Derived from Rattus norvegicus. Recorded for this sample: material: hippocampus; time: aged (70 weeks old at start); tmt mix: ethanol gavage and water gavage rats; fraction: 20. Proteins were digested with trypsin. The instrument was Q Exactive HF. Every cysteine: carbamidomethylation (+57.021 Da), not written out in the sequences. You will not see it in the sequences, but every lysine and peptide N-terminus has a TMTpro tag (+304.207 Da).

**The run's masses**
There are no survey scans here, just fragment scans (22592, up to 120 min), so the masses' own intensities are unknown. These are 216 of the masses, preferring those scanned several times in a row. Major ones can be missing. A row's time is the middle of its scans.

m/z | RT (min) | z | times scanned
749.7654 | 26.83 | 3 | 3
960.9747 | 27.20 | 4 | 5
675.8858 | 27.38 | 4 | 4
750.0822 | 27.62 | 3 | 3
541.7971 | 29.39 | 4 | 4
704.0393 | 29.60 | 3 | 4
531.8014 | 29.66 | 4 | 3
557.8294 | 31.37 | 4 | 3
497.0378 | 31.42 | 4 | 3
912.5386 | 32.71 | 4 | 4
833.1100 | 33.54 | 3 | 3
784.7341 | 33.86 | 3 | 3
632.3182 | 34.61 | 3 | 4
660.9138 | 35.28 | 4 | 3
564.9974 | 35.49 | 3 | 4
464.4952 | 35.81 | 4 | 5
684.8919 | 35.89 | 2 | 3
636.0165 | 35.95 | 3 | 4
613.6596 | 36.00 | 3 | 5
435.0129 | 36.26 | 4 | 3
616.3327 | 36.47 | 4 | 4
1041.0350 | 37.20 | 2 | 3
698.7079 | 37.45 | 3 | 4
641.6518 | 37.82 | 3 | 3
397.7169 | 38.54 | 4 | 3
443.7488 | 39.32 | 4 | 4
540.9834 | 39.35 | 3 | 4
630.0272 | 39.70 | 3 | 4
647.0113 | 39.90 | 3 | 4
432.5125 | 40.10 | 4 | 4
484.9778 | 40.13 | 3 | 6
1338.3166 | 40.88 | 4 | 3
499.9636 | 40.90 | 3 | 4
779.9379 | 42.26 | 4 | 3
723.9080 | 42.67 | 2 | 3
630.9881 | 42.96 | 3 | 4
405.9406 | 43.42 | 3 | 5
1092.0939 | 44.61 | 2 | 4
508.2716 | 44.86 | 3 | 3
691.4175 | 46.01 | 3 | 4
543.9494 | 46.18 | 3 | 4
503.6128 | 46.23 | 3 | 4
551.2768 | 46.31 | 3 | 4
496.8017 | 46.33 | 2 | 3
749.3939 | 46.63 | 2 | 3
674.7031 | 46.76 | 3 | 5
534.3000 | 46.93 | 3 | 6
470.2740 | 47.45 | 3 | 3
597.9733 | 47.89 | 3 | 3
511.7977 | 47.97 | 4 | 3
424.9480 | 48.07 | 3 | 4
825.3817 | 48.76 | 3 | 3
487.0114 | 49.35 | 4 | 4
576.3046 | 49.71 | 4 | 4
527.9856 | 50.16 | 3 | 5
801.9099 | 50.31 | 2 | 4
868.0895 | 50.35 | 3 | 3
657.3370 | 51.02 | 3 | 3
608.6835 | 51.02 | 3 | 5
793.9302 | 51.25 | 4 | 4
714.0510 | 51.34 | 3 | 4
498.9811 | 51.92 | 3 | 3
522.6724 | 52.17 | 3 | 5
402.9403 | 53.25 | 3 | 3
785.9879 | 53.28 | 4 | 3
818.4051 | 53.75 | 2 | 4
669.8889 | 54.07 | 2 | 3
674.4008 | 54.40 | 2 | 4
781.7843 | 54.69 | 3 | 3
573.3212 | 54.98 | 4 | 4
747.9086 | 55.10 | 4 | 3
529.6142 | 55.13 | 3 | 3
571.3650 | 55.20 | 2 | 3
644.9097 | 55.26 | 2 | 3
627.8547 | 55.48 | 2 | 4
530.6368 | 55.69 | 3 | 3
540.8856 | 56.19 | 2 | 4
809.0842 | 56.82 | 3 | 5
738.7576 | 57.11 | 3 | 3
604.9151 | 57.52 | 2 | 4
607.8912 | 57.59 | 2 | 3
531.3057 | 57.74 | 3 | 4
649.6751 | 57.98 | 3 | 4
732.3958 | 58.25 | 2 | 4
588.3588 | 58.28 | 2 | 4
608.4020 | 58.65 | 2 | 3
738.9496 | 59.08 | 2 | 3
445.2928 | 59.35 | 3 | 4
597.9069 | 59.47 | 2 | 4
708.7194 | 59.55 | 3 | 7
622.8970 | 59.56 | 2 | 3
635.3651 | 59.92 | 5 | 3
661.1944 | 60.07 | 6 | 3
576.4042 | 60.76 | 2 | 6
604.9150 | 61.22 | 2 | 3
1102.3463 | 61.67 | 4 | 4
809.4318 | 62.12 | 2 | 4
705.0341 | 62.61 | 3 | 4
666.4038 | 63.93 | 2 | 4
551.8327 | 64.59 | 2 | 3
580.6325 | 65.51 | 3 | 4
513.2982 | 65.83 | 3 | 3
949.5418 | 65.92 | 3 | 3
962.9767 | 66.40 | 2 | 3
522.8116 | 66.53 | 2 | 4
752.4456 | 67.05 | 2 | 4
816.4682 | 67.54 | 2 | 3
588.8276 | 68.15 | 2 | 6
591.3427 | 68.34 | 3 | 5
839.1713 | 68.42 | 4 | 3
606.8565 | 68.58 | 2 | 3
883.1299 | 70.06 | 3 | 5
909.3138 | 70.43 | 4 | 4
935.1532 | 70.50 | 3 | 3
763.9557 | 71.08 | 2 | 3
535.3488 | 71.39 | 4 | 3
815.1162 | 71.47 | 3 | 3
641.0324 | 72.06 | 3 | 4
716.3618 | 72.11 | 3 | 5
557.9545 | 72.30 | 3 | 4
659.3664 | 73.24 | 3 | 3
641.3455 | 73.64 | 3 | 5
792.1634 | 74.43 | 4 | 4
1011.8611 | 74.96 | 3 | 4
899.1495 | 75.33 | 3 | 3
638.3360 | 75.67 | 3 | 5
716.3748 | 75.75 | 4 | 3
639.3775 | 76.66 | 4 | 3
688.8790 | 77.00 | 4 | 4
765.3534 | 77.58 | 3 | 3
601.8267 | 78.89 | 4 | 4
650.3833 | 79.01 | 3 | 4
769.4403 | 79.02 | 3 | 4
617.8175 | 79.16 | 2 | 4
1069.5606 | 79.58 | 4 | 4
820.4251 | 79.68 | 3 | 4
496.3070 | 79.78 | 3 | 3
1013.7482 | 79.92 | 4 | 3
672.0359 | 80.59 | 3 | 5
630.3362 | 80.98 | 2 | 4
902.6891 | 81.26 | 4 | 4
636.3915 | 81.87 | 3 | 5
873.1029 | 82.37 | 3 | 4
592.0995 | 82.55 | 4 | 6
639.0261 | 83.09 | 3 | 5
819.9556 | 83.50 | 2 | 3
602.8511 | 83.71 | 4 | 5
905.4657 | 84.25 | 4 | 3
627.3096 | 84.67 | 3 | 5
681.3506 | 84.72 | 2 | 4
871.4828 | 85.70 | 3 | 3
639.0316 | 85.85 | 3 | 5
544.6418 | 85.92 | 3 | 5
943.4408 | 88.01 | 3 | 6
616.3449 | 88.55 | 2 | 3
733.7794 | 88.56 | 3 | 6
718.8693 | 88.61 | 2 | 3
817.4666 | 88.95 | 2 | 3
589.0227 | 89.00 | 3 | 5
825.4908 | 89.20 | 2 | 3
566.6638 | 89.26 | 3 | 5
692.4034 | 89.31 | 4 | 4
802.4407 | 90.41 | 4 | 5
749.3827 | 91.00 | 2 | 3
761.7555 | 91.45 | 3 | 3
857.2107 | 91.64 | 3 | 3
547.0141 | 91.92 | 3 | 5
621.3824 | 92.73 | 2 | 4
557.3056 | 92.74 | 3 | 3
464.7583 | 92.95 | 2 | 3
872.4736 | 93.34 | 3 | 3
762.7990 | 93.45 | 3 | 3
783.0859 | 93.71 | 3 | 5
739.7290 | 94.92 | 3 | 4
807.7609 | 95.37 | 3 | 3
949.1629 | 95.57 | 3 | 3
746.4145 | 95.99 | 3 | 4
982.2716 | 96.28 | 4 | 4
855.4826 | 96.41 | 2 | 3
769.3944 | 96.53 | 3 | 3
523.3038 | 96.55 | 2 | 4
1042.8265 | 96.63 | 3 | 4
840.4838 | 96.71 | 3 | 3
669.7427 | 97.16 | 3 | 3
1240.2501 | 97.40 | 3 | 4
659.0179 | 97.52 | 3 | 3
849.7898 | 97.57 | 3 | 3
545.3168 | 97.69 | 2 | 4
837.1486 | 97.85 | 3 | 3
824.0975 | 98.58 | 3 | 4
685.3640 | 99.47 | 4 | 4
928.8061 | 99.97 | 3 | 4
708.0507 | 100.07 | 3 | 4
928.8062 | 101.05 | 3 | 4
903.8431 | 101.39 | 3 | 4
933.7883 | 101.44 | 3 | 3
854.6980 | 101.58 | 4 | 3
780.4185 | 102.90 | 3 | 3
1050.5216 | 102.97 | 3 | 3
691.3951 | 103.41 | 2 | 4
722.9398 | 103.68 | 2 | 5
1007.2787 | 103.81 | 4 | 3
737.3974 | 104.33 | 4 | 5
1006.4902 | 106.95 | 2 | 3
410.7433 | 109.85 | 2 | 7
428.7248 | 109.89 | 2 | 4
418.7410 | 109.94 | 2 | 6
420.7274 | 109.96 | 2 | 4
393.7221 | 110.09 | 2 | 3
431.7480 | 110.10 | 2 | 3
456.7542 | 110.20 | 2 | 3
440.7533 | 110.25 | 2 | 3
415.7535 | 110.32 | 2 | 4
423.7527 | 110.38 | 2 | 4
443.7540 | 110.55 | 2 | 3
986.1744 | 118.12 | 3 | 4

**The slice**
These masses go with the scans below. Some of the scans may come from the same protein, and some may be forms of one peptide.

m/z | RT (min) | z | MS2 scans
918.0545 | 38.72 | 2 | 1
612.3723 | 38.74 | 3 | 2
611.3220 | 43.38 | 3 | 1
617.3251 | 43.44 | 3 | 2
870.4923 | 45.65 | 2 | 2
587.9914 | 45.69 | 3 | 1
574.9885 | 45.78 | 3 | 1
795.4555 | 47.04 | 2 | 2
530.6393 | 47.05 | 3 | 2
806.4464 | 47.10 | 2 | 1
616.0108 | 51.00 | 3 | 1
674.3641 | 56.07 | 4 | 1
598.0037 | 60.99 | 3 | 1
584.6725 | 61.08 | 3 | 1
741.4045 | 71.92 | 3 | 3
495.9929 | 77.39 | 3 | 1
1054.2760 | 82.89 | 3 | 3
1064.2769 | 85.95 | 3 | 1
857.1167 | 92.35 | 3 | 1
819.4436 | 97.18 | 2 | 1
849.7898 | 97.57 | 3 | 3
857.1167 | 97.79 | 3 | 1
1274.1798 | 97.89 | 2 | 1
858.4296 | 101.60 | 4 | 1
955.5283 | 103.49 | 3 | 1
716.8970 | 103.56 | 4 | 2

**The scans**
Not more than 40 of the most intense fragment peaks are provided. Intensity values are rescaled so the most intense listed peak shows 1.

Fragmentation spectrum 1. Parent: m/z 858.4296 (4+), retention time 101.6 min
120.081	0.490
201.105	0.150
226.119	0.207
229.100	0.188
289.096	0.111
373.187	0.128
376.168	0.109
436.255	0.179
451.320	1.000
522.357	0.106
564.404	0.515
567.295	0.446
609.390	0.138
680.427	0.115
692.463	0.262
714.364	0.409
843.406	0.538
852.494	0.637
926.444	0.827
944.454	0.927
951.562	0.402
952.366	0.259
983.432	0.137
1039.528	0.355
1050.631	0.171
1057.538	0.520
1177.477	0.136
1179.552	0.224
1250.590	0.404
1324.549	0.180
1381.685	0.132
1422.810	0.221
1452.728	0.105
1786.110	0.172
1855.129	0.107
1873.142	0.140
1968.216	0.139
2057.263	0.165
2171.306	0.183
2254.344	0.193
Call: MMFETIPMFSGGTCNPQFVVCQLK
Reliability: almost certain, 99%
Peak assignments: immonium F at 120.081 | PM-28 internal at 201.105 | PQ internal at 226.119 | PM internal at 229.100 | CQ internal at 289.096 | PQF internal at 373.187 | PMF internal at 376.168 | b1 at 436.255 | y1 at 451.320 | y2 at 564.404 | b2 at 567.295 | y3 at 692.463 | b3 at 714.364 | b4 at 843.406 | y4 at 852.494 | b5-18 at 926.444 | b5 at 944.454 | y5 at 951.562 | b6-18 at 1039.528 | y6 at 1050.631 | b6 at 1057.538 | y9 at 1422.810

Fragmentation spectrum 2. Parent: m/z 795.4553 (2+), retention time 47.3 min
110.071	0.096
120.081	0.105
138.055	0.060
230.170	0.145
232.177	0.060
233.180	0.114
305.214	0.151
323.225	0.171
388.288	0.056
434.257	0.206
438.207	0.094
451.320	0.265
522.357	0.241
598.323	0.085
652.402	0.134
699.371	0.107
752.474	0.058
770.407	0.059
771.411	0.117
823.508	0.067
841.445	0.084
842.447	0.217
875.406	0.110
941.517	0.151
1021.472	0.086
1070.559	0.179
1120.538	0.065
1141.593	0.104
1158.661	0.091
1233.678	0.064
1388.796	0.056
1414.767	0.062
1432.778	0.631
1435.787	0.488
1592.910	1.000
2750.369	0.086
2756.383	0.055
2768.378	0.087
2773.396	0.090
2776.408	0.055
Call: EYTAAVEAK
Reliability: highly likely, 90%
Peak assignments: tag ion at 305.214 | b1 at 434.257 | y1 at 451.320 | y2 at 522.357

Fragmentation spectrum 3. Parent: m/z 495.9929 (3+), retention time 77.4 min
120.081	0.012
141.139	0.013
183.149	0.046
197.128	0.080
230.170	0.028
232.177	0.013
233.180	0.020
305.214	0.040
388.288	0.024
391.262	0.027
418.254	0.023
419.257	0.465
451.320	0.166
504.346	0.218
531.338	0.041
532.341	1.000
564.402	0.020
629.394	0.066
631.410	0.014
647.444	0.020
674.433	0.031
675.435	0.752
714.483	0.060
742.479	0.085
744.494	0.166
Call: NILPRHK
Reliability: about even, 40%
Other possibilities: RAPLRHK (less likely, 20%)
More than one peptide fits the precursor and some of the fragments.
Peak assignments, assuming the first: tag ion at 305.214 | a1 at 391.262 | b1 at 419.257 | y1 at 451.320 | a2 at 504.346 | b2 at 532.341 | a4 at 714.483 | b4 at 742.479

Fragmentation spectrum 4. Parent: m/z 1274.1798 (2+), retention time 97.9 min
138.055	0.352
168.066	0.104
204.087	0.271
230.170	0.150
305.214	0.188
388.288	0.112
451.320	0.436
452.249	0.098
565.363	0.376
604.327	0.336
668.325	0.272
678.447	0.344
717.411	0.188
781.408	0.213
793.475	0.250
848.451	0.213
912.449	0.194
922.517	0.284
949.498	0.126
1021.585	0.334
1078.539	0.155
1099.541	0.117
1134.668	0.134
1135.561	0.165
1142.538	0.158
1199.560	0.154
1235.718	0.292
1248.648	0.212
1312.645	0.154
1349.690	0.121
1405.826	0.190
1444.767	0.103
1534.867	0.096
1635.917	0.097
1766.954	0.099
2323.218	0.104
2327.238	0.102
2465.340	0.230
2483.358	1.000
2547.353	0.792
Call: M(ox)TDIMTEGITIVEDINK
Reliability: almost certain, 99%
Peak assignments: tag ion at 305.214 | y1 at 451.320 | b1 at 452.249 | y2 at 565.363 | b3-64 at 604.327 | b3 at 668.325 | y3 at 678.447 | b4-64 at 717.411 | b4 at 781.408 | y4 at 793.475 | b5-64 at 848.451 | b5 at 912.449 | y5 at 922.517 | b6-64 at 949.498 | y6 at 1021.585 | b7-64 at 1078.539 | y7 at 1134.668 | b8-64 at 1135.561 | b7 at 1142.538 | b8 at 1199.560 | y8 at 1235.718 | b9-64 at 1248.648 | b9 at 1312.645 | b10-64 at 1349.690 | y10 at 1405.826 | y11 at 1534.867 | y12 at 1635.917 | y13 at 1766.954 | prec at 2547.353

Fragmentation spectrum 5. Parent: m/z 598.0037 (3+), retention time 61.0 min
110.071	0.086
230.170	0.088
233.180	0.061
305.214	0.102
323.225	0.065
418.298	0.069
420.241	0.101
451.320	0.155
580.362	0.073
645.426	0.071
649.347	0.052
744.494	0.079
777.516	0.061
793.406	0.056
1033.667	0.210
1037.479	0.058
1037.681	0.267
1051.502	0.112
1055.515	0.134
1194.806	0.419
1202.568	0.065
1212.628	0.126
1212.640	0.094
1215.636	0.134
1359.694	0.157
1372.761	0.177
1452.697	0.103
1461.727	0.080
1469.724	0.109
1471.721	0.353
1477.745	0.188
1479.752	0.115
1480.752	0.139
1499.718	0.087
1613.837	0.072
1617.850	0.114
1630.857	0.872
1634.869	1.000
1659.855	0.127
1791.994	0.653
Call: DTQLITVDEK plus a sodium ion in place of a proton (+21.982 Da), site not determined
Reliability: less likely, 30%
Peak assignments: tag ion at 305.214 | b1 at 420.241 | y1 at 451.320 | y2 at 580.362 | b3 at 649.347 | b8 at 1212.640 | y9 at 1372.761 | prec at 1791.994

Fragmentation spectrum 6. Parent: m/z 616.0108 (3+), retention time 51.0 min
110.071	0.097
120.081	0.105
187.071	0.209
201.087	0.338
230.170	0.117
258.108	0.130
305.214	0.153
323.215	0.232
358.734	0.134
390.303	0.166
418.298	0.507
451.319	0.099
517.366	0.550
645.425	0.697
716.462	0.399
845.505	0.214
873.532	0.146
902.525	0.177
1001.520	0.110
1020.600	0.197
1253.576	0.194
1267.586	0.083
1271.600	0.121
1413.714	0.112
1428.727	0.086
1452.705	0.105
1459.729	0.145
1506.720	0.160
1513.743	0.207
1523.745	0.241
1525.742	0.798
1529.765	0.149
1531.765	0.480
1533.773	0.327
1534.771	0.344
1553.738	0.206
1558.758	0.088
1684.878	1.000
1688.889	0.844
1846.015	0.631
Call: IVQAEGEAEAAK + a sodium ion in place of a proton (+21.982 Da) (site open)
Reliability: highly likely, 90%
Peak assignments: AEG internal at 258.108 | tag ion at 305.214 | a1 at 390.303 | b1 at 418.298 | y1 at 451.319 | b2 at 517.366 | b3 at 645.425 | b4 at 716.462 | b5 at 845.505 | b6 at 902.525 | y7 at 1001.520 | y11 at 1428.727 | prec at 1846.015

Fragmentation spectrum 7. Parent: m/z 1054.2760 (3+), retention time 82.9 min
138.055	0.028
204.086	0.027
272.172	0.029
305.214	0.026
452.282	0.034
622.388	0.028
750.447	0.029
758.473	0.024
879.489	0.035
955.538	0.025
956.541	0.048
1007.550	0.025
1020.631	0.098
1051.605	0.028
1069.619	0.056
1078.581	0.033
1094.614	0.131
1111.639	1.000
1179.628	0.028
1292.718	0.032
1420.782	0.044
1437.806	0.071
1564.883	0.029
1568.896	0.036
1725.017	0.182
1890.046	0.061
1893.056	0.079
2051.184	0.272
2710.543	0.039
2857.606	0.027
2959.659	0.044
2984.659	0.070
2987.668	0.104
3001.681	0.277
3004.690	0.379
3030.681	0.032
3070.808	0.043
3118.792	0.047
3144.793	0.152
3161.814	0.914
Call: FGLQEQATLKPLDPVLCTLRPR
Reliability: almost certain, 99%
Peak assignments: y2 at 272.172 | tag ion at 305.214 | b1 at 452.282 | b3 at 622.388 | b4 at 750.447 | KPLD internal at 758.473 | b5 at 879.489 | b6 at 1007.550 | b7 at 1078.581 | y9-17 at 1094.614 | y9 at 1111.639 | b8 at 1179.628 | b9 at 1292.718 | b10 at 1725.017

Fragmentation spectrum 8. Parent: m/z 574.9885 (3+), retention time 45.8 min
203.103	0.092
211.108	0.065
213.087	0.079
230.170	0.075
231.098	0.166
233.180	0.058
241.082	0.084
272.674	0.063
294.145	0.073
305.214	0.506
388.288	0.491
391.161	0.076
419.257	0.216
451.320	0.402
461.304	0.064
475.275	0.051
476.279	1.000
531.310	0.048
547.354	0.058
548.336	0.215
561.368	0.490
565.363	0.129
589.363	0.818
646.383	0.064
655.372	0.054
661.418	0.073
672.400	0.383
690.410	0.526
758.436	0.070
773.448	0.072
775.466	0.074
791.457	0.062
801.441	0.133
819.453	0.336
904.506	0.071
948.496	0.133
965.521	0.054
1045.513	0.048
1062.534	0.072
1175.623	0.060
Call: NGITEENLN(-nh3)K
Reliability: about even, 50%
Other possibilities: NGITEEN(-nh3)LNK (less likely, 25%)
The fragments leave the site open.
Peak assignments, assuming the first: TE-28 internal at 203.103 | LN(-nh3) internal at 211.108 | TE-18 internal at 213.087 | TE internal at 231.098 | tag ion at 305.214 | b1 at 419.257 | y1 at 451.320 | b2 at 476.279 | y2-17 at 531.310 | y2 at 548.336 | a3 at 561.368 | b3 at 589.363 | y3 at 661.418 | b4-18 at 672.400 | b4 at 690.410 | y4-17 at 758.436 | y4 at 775.466 | a5 at 791.457 | b5-18 at 801.441 | b5 at 819.453 | y5 at 904.506 | b6 at 948.496 | b7-17 at 1045.513 | b7 at 1062.534 | b8 at 1175.623

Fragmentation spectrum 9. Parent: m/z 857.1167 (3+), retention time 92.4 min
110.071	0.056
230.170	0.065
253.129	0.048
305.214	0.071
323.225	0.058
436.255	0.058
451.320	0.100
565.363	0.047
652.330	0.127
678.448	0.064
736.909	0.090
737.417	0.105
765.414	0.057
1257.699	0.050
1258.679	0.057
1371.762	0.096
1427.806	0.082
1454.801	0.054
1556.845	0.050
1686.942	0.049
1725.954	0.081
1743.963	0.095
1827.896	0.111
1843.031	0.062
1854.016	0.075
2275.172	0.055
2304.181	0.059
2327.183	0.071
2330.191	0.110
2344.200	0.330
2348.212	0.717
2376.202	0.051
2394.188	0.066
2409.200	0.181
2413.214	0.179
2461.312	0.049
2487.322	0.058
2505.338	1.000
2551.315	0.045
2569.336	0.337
Call: MTDIM(ox)TEGITIVEDINK with a sodium ion in place of a proton (+21.982 Da) (unlocalised)
Reliability: about even, 40%
Peak assignments: tag ion at 305.214 | b1 at 436.255 | y1 at 451.320 | y2 at 565.363 | b3 at 652.330 | y3 at 678.448 | a4 at 737.417 | b4 at 765.414 | y8 at 1257.699 | y10 at 1427.806 | y11 at 1556.845 | b14-64 at 1827.896 | y14-64 at 1854.016 | prec at 2569.336

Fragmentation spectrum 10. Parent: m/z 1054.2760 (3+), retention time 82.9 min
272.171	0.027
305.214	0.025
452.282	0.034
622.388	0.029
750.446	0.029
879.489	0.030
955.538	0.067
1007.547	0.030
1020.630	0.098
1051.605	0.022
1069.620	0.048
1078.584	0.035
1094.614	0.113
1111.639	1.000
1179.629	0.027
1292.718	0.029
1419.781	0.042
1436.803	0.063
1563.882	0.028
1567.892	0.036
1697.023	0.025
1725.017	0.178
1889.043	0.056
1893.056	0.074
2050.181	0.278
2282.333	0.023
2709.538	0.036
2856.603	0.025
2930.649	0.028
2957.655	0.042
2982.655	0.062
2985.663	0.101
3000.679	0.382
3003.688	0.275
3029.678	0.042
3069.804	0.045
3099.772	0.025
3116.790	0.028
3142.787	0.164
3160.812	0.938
Same precursor as scan 7 and at about the same time. Recurring here: that scan's b5, b6, b7, b8, b9, b10, y2 and y9.
Call: FGLQEQATLKPLDPVLCTLRPR
Reliability: almost certain, 99%
Peak assignments: y2 at 272.171 | tag ion at 305.214 | b1 at 452.282 | b3 at 622.388 | b4 at 750.446 | b5 at 879.489 | b6 at 1007.547 | b7 at 1078.584 | y9-17 at 1094.614 | y9 at 1111.639 | b8 at 1179.629 | b9 at 1292.718 | y12-17 at 1419.781 | y12 at 1436.803 | a10 at 1697.023 | b10 at 1725.017 | b13 at 2050.181 | y17 at 2282.333 | y21 at 2709.538 | prec at 3160.812

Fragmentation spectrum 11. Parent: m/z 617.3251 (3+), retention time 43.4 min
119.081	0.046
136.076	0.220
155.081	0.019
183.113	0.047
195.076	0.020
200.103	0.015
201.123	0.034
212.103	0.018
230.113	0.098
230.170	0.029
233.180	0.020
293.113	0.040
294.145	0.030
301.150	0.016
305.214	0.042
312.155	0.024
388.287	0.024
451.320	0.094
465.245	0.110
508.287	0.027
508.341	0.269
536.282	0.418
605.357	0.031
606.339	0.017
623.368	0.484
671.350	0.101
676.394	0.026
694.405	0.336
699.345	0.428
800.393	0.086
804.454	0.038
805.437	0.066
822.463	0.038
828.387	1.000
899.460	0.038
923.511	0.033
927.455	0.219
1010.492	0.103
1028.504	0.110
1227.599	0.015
Call: CAYEVTQAN(deam)GK
Reliability: almost certain, 99%
Peak assignments: immonium Y at 136.076 | VT-18 internal at 183.113 | QA internal at 200.103 | VT internal at 201.123 | TQ-18 internal at 212.103 | TQ internal at 230.113 | YE internal at 293.113 | TQA internal at 301.150 | tag ion at 305.214 | y1 at 451.320 | b1 at 465.245 | a2 at 508.287 | y2 at 508.341 | b2 at 536.282 | y3-18 at 605.357 | y3-17 at 606.339 | y3 at 623.368 | a3 at 671.350 | y4-18 at 676.394 | y4 at 694.405 | b3 at 699.345 | a4 at 800.393 | y5-17 at 805.437 | y5 at 822.463 | b4 at 828.387 | a5 at 899.460 | y6 at 923.511 | b5 at 927.455 | b6-18 at 1010.492 | b6 at 1028.504 | b8 at 1227.599

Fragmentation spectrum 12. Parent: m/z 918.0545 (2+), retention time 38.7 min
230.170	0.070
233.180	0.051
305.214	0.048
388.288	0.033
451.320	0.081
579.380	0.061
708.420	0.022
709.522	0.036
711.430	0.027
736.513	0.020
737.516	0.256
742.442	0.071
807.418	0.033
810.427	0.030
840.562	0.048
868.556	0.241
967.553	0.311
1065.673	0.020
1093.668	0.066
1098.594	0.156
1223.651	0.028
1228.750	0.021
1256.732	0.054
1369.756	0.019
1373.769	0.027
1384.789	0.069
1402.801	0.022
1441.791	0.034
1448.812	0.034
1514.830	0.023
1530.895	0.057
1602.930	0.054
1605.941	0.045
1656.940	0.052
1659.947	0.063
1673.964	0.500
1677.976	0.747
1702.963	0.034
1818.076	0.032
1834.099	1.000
Call: KMPQYQK
Reliability: almost certain, 99%
Peak assignments: tag ion at 305.214 | y1 at 451.320 | y2 at 579.380 | a1 at 709.522 | b1 at 737.516 | y3 at 742.442 | a2 at 840.562 | b2 at 868.556 | y5 at 967.553 | a4 at 1065.673 | b4 at 1093.668 | y6 at 1098.594 | b5 at 1256.732 | b6 at 1384.789

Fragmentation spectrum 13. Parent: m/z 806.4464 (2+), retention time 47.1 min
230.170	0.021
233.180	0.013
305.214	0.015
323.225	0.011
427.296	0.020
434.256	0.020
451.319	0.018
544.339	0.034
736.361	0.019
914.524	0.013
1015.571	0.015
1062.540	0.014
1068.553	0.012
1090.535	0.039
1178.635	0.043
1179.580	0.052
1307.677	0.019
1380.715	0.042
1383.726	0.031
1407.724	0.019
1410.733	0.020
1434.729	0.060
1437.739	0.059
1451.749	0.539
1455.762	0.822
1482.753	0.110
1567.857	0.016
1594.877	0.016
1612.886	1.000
Call: EYTAAVEAK with a sodium ion in place of a proton (+21.982 Da) (unlocalised)
Reliability: about even, 40%
Peak assignments: tag ion at 305.214 | b1 at 434.256 | y1 at 451.319 | y6 at 914.524 | y7 at 1015.571 | a7 at 1062.540 | b7 at 1090.535 | y8 at 1178.635

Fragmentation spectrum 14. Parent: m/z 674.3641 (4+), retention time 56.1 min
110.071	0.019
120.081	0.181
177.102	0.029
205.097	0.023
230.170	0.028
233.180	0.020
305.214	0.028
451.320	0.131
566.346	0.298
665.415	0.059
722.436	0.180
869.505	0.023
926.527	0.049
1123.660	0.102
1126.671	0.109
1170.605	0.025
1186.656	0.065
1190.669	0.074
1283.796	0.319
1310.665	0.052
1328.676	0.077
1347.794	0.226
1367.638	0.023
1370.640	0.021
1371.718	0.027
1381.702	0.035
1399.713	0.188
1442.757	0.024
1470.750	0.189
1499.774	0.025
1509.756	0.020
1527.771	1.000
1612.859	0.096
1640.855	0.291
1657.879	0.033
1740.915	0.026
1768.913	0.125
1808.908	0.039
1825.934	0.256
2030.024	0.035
Call: QERPPEEGTAAGLQGFGVDK
Reliability: almost certain, 99%
Peak assignments: immonium F at 120.081 | GF-28 internal at 177.102 | GF internal at 205.097 | tag ion at 305.214 | y1 at 451.320 | y2 at 566.346 | y3 at 665.415 | y4 at 722.436 | y5 at 869.505 | y6 at 926.527 | b7 at 1170.605 | b9-18 at 1310.665 | b9 at 1328.676 | a10 at 1371.718 | b10-18 at 1381.702 | b10 at 1399.713 | a11 at 1442.757 | b11 at 1470.750 | a12 at 1499.774 | b12-18 at 1509.756 | b12 at 1527.771 | a13 at 1612.859 | b13 at 1640.855 | a14 at 1740.915 | b14 at 1768.913 | b15-17 at 1808.908 | b15 at 1825.934 | b17 at 2030.024

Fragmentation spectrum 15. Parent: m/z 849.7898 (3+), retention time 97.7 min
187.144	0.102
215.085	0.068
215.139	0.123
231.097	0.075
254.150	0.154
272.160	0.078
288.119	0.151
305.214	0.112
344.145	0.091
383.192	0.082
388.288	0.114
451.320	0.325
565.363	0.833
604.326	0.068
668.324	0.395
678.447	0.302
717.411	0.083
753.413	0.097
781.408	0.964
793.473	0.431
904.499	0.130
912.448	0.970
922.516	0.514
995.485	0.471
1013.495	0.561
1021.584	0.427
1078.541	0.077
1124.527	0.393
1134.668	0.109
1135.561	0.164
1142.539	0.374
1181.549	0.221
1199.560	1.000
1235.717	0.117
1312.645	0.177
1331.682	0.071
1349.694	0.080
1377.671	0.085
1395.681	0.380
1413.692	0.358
Same neutral mass as scan 4, in a different charge state and at about the same time. The peaks in common include scan 4's y1, y2, y3, y4, y5, y6, y7 and y8.
Call: M(ox)TDIMTEGITIVEDINK
Reliability: almost certain, 99%
Peak assignments: IT-28 internal at 187.144 | IT internal at 215.139 | TE internal at 231.097 | GIT-18 internal at 254.150 | GIT internal at 272.160 | TEG internal at 288.119 | tag ion at 305.214 | VED internal at 344.145 | y1 at 451.320 | y2 at 565.363 | b3-64 at 604.326 | b3 at 668.324 | y3 at 678.447 | b4-64 at 717.411 | a4 at 753.413 | b4 at 781.408 | y4 at 793.473 | y5-18 at 904.499 | b5 at 912.448 | y5 at 922.516 | b6-18 at 995.485 | b6 at 1013.495 | y6 at 1021.584 | b7-64 at 1078.541 | b7-18 at 1124.527 | y7 at 1134.668 | b8-64 at 1135.561 | b7 at 1142.539 | b8-18 at 1181.549 | b8 at 1199.560 | y8 at 1235.717 | b9 at 1312.645 | b10-64 at 1349.694 | b10-18 at 1395.681 | b10 at 1413.692

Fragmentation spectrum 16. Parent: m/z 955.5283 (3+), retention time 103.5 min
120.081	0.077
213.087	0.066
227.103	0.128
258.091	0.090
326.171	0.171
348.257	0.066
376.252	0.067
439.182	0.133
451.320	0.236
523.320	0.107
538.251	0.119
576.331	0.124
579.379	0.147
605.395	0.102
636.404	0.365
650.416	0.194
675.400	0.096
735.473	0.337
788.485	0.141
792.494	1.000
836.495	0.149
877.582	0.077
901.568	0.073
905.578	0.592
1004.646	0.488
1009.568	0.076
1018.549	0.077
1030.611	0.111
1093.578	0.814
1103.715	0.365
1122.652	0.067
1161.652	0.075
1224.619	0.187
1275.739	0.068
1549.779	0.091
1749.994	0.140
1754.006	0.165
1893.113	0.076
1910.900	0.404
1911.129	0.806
Call: AFLVGIVVPDPEVMPCWAQK
Reliability: almost certain, 99%
Peak assignments: immonium F at 120.081 | PD internal at 213.087 | PE internal at 227.103 | PC internal at 258.091 | PEV internal at 326.171 | a1 at 348.257 | b1 at 376.252 | PDPE internal at 439.182 | y1 at 451.320 | b2 at 523.320 | PDPEV internal at 538.251 | y2 at 579.379 | b3 at 636.404 | y3 at 650.416 | b4 at 735.473 | b5 at 792.494 | y4 at 836.495 | a6 at 877.582 | b6 at 905.578 | b7 at 1004.646 | y6 at 1093.578 | b8 at 1103.715 | y7 at 1224.619 | y10 at 1549.779

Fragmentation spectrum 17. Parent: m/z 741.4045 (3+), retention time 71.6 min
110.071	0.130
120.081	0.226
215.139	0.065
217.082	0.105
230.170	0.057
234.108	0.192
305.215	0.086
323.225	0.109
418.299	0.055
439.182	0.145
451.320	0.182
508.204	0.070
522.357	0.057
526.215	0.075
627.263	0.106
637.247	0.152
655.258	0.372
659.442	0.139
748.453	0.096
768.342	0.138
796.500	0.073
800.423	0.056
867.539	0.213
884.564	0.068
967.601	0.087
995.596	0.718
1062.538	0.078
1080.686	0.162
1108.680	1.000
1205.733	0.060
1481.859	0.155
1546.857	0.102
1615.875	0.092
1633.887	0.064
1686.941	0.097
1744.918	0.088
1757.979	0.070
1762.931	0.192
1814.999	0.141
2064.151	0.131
Call: LIQHAQIPPEDSEIITN
Reliability: almost certain, 99%
Peak assignments: immonium H at 110.071 | IT internal at 215.139 | y2-17 at 217.082 | y2 at 234.108 | tag ion at 305.215 | b1 at 418.299 | PPED internal at 439.182 | PPEDS internal at 526.215 | PPEDSE internal at 655.258 | b3 at 659.442 | b4 at 796.500 | b5 at 867.539 | a6 at 967.601 | b6 at 995.596 | a7 at 1080.686 | b7 at 1108.680 | b8 at 1205.733 | b11 at 1546.857 | b12-18 at 1615.875 | b12 at 1633.887 | b13-18 at 1744.918 | b13 at 1762.931

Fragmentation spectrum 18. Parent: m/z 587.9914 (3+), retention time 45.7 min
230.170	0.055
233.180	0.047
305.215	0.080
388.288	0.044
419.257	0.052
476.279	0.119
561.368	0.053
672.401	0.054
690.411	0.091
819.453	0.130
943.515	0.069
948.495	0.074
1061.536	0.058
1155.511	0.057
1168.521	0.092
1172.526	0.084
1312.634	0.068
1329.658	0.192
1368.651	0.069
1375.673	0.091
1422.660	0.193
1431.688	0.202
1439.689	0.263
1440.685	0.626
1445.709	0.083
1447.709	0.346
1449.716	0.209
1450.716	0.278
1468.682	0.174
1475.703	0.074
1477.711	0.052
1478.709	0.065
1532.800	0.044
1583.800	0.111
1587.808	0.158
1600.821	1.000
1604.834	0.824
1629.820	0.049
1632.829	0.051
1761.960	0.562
Call: NGITEENLNK and a sodium ion in place of a proton (+21.982 Da), position not fixed by the fragments
Reliability: about even, 40%
Peak assignments: tag ion at 305.215 | b1 at 419.257 | b2 at 476.279 | a3 at 561.368 | b4-18 at 672.401 | b4 at 690.411 | b5 at 819.453 | y5 at 943.515 | prec at 1761.960

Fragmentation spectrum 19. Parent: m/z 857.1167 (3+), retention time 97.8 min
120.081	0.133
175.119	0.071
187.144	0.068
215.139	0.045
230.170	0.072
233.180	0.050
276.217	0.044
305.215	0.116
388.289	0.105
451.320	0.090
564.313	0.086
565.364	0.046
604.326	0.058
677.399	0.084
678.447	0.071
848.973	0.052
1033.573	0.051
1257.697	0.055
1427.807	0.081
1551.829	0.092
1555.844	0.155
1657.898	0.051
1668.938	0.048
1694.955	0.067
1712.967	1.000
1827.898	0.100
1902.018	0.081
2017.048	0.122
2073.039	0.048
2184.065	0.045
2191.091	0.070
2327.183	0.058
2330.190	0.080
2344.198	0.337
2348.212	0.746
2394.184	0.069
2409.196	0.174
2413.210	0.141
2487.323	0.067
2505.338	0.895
Call: M(ox)TDIMTEGITIVEDINK and a sodium ion in place of a proton (+21.982 Da), position not fixed by the fragments
Reliability: less likely, 25%
Other possibilities: MTDIM(ox)TEGITIVEDINK + a sodium ion in place of a proton (+21.982 Da) (site open) (less likely, 15%)
The fragments leave the site open.
Peak assignments, assuming the first: tag ion at 305.215 | y1 at 451.320 | y2 at 565.364 | b3-64 at 604.326 | y3 at 678.447 | y8 at 1257.697 | y10 at 1427.807 | y12 at 1657.898 | b14-64 at 1827.898 | y14 at 1902.018 | y15 at 2017.048

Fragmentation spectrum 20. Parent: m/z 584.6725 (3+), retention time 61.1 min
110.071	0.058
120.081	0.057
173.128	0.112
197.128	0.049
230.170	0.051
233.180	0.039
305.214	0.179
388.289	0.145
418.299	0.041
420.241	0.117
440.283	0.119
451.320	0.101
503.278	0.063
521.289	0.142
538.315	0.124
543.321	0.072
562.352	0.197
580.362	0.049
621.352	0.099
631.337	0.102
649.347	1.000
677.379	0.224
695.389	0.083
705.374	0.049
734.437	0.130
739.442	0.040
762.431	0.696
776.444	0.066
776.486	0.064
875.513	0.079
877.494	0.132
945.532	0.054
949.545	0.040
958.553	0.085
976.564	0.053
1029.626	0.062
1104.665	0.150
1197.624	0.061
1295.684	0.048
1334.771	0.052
Call: unidentified

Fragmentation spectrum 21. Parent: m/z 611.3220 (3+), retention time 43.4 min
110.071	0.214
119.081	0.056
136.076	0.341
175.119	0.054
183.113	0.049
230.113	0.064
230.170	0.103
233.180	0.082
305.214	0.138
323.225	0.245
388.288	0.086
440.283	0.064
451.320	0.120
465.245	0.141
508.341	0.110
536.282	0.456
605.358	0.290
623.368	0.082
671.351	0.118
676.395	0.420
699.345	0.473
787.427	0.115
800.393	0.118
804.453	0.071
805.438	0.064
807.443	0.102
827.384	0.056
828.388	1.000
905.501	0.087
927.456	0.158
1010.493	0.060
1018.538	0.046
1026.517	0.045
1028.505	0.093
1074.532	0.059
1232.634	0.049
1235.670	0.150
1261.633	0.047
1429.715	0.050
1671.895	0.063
Against scan 11, the neutral mass is about 18.01 Da lighter. Shared peaks include scan 11's b1, b2, b3, b4, b5, b6, y1 and y2. Shifted by that mass: scan 11's y3 to 605.358, y4 to 676.395, y5 to 804.453, y6 to 905.501.
Call: CAYEVTQAN(-nh3)GK
Reliability: more likely than not, 75%
Peak assignments: immonium Y at 136.076 | TQ internal at 230.113 | tag ion at 305.214 | y1 at 451.320 | b1 at 465.245 | y2 at 508.341 | b2 at 536.282 | y3 at 605.358 | a3 at 671.351 | y4 at 676.395 | b3 at 699.345 | y5-17 at 787.427 | a4 at 800.393 | y5 at 804.453 | b4 at 828.388 | y6 at 905.501 | b5 at 927.456 | b6-18 at 1010.493 | b6 at 1028.505

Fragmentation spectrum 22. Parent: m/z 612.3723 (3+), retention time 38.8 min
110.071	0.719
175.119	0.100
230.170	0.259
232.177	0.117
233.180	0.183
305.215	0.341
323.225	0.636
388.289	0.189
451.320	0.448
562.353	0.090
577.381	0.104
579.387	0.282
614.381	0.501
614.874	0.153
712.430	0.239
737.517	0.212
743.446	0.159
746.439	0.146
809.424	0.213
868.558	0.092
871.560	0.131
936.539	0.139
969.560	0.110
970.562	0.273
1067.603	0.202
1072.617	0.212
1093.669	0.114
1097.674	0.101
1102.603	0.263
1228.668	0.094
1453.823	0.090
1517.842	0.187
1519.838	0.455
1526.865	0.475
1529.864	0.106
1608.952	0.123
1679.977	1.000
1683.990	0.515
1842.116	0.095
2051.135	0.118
The same neutral mass as scan 12, in a different charge state and at about the same time. Shared peaks include scan 12's b1, b2, b4 and y1.
Call: KMPQYQK
Reliability: highly likely, 90%
Peak assignments: tag ion at 305.215 | y1 at 451.320 | y2-17 at 562.353 | b1 at 737.517 | b2 at 868.558 | b4 at 1093.669

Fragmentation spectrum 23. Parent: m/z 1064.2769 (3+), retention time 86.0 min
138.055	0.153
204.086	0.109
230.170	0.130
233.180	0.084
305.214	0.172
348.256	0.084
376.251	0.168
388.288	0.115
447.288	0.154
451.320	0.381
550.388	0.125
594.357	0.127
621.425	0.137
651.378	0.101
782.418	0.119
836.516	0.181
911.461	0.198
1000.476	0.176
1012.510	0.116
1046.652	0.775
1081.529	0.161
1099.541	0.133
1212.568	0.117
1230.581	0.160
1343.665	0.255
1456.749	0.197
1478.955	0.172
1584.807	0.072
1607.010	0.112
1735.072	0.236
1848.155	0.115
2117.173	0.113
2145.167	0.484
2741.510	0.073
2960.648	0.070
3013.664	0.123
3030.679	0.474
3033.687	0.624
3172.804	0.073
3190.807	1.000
Call: AAFGMETSMLLGAQKPLSQAVK
Reliability: almost certain, 99%
Peak assignments: tag ion at 305.214 | a1 at 348.256 | b1 at 376.251 | b2 at 447.288 | y1 at 451.320 | y2 at 550.388 | b3 at 594.357 | y3 at 621.425 | b4 at 651.378 | b5 at 782.418 | y5 at 836.516 | b6 at 911.461 | b7 at 1012.510 | y7 at 1046.652 | b8-18 at 1081.529 | b8 at 1099.541 | b9-18 at 1212.568 | b9 at 1230.581 | b10 at 1343.665 | b11 at 1456.749 | y8 at 1478.955 | b13 at 1584.807 | y9 at 1607.010 | y11 at 1735.072 | y12 at 1848.155 | a15 at 2117.173 | b15 at 2145.167 | prec at 3190.807

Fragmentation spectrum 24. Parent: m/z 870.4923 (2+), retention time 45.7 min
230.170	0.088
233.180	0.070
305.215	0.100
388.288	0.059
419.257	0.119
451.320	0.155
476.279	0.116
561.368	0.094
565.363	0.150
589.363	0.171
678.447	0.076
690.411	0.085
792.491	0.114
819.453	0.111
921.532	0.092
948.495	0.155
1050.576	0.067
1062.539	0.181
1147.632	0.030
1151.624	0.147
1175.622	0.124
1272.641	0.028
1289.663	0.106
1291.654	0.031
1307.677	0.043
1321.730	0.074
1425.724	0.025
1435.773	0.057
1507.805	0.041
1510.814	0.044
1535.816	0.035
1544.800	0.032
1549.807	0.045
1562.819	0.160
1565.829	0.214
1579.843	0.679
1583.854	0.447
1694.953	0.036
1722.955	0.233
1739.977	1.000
Call: NGITEENLNK
Reliability: almost certain, 99%
Peak assignments: tag ion at 305.215 | b1 at 419.257 | y1 at 451.320 | b2 at 476.279 | a3 at 561.368 | y2 at 565.363 | b3 at 589.363 | y3 at 678.447 | b4 at 690.411 | y4 at 792.491 | b5 at 819.453 | y5 at 921.532 | b6 at 948.495 | y6 at 1050.576 | b7 at 1062.539 | a8 at 1147.632 | y7 at 1151.624 | b8 at 1175.622 | b9-17 at 1272.641 | b9 at 1289.663 | y9 at 1321.730 | prec at 1739.977

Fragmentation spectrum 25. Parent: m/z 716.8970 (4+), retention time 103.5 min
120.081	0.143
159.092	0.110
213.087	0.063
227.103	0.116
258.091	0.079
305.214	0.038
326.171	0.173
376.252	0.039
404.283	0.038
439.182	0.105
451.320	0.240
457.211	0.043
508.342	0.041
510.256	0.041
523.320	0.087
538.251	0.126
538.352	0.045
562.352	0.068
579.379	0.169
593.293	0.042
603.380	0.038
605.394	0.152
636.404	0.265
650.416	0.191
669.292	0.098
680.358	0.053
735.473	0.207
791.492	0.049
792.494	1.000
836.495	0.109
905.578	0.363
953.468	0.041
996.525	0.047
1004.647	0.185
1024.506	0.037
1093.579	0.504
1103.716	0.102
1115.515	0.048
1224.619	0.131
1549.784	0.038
The same neutral mass as scan 16, in a different charge state and at about the same time. The peaks in common include scan 16's b8, y1, y2, y3, y4, y6, y7 and y10.
Call: AFLVGIVVPDPEVMPCWAQK
Reliability: almost certain, 99%
Peak assignments: immonium F at 120.081 | immonium W at 159.092 | PD internal at 213.087 | PE internal at 227.103 | PC internal at 258.091 | tag ion at 305.214 | PEV internal at 326.171 | b1 at 376.252 | PDPE internal at 439.182 | y1 at 451.320 | PEVM internal at 457.211 | b2 at 523.320 | PDPEV internal at 538.251 | y2-17 at 562.352 | y2 at 579.379 | b3 at 636.404 | y3 at 650.416 | PDPEVM internal at 669.292 | b4 at 735.473 | b5 at 792.494 | y4 at 836.495 | b6 at 905.578 | y5 at 996.525 | b7 at 1004.647 | y6 at 1093.579 | b8 at 1103.716 | y7 at 1224.619 | y10 at 1549.784

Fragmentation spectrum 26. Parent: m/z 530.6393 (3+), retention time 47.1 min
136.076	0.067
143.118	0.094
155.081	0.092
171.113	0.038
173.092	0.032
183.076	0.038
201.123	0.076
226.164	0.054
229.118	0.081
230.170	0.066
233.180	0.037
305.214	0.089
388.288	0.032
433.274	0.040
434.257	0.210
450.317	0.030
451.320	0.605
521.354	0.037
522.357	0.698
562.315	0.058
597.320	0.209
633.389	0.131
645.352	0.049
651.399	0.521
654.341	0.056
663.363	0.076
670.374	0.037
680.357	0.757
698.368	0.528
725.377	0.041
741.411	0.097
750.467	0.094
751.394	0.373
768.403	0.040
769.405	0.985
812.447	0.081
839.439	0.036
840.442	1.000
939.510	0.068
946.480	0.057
Same neutral mass as scan 2, in a different charge state and at about the same time. The peaks in common include that scan's b1, y1 and y2.
Call: EYTAAVEAK
Reliability: almost certain, 99%
Peak assignments: immonium Y at 136.076 | AV-28 internal at 143.118 | TA-18 internal at 155.081 | AV internal at 171.113 | TA internal at 173.092 | VE-28 internal at 201.123 | y1^2 at 226.164 | VE internal at 229.118 | tag ion at 305.214 | b1 at 434.257 | y1 at 451.320 | y2 at 522.357 | b2 at 597.320 | y3-18 at 633.389 | y3 at 651.399 | a3 at 670.374 | b3-18 at 680.357 | b3 at 698.368 | a4 at 741.411 | y4 at 750.467 | b4-18 at 751.394 | b4 at 769.405 | a5 at 812.447 | b5 at 840.442 | b6 at 939.510

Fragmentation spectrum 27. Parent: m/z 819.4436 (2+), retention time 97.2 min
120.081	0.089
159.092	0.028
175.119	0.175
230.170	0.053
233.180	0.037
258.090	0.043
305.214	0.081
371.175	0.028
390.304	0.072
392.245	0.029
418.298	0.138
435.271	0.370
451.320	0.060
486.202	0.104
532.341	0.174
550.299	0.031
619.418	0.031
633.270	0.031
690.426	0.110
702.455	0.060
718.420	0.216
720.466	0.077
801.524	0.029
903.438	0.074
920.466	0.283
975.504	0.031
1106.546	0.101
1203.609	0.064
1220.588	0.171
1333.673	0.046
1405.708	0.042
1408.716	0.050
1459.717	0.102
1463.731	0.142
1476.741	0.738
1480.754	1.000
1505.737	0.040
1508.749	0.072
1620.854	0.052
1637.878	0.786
Call: LNWPCLDFLR
Reliability: almost certain, 99%
Peak assignments: immonium F at 120.081 | immonium W at 159.092 | y1 at 175.119 | tag ion at 305.214 | PCL internal at 371.175 | a1 at 390.304 | b1 at 418.298 | y3 at 435.271 | PCLD internal at 486.202 | b2 at 532.341 | y4 at 550.299 | PCLDF internal at 633.270 | a3 at 690.426 | b3 at 718.420 | y7-17 at 903.438 | y7 at 920.466 | b5 at 975.504 | y8 at 1106.546 | b7 at 1203.609 | y9 at 1220.588 | prec at 1637.878

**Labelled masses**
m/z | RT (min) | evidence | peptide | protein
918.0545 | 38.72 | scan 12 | KMPQYQK | Stxbp1 (or a close relative)
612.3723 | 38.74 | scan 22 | KMPQYQK | Stxbp1 (or a close relative)
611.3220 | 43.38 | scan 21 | CAYEVTQAN(-nh3)GK (uncertain) | Stxbp1, if the peptide is right
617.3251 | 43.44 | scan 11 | CAYEVTQAN(deam)GK | Stxbp1
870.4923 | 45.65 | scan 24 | NGITEENLNK | Stxbp1
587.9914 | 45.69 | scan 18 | NGITEENLNK with a sodium ion in place of a proton (+21.982 Da) (unlocalised) (only a guess) | Stxbp1, if the peptide is right
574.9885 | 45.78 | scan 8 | NGITEENLN(-nh3)K (only a guess) | Stxbp1, if the peptide is right
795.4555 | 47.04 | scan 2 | EYTAAVEAK | Phb2
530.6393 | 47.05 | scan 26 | EYTAAVEAK | Phb2
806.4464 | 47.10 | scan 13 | EYTAAVEAK, carrying a sodium ion in place of a proton (+21.982 Da) at an undetermined site (only a guess) | Phb2, if the peptide is right
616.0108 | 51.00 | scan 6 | IVQAEGEAEAAK with a sodium ion in place of a proton (+21.982 Da); the site is not settled | Phb2
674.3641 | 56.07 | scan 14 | QERPPEEGTAAGLQGFGVDK | Cmtm5
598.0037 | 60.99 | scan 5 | DTQLITVDEK with a sodium ion in place of a proton (+21.982 Da); the site is not settled (only a guess) | Ndufs4, if the peptide is right
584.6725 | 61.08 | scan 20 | unknown | -
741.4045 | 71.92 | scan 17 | LIQHAQIPPEDSEIITN | Stxbp1
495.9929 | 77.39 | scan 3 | NILPRHK (only a guess) | -
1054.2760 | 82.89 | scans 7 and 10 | FGLQEQATLKPLDPVLCTLRPR | Cholesterol 24-hydroxylase (A6KBG0)
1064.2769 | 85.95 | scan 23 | AAFGMETSMLLGAQKPLSQAVK | Cholesterol 24-hydroxylase (A6KBG0)
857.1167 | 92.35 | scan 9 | MTDIM(ox)TEGITIVEDINK, carrying a sodium ion in place of a proton (+21.982 Da) at an undetermined site (only a guess) | Stxbp1, if the peptide is right
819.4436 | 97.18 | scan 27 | LNWPCLDFLR | Cmtm5
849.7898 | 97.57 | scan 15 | M(ox)TDIMTEGITIVEDINK | Stxbp1
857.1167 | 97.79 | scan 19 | M(ox)TDIMTEGITIVEDINK with a sodium ion in place of a proton (+21.982 Da); the site is not settled (only a guess) | Stxbp1, if the peptide is right
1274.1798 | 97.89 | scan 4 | M(ox)TDIMTEGITIVEDINK | Stxbp1
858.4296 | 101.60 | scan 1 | MMFETIPMFSGGTCNPQFVVCQLK | Pten
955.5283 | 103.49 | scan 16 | AFLVGIVVPDPEVMPCWAQK | Acsl6
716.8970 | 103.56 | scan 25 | AFLVGIVVPDPEVMPCWAQK | Acsl6

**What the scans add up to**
- Scans 2, 6 and 26: 2 peptides of Prohibitin-2 (Phb2, Q5XIH7). These scans cover residues 192-200 and 225-236 of its 299 residues. Scan 13 may belong here too.
- Scans 4, 11, 12, 15, 17, 22 and 24: 5 peptides of Syntaxin-binding protein 1 (Stxbp1, P61765). These scans cover residues 47-63, 333-339, 416-442 and 552-562 of its 594 residues. 1 of the peptides could also come from a close relative. Scans 8, 9, 18, 19 and 21 may belong here too.
- Scans 7, 10 and 23: 2 peptides of Cholesterol 24-hydroxylase (Cyp46a1_predicted, A6KBG0). These scans cover residues 98-119 and 371-392 of its 403 residues.
- Scans 14 and 27: 2 peptides of Chemokine-like factor super family 5 (Predicted), isoform CRA_b (Cmtm5, A6KGX8). These scans cover residues 8-27 and 88-97 of its 156 residues.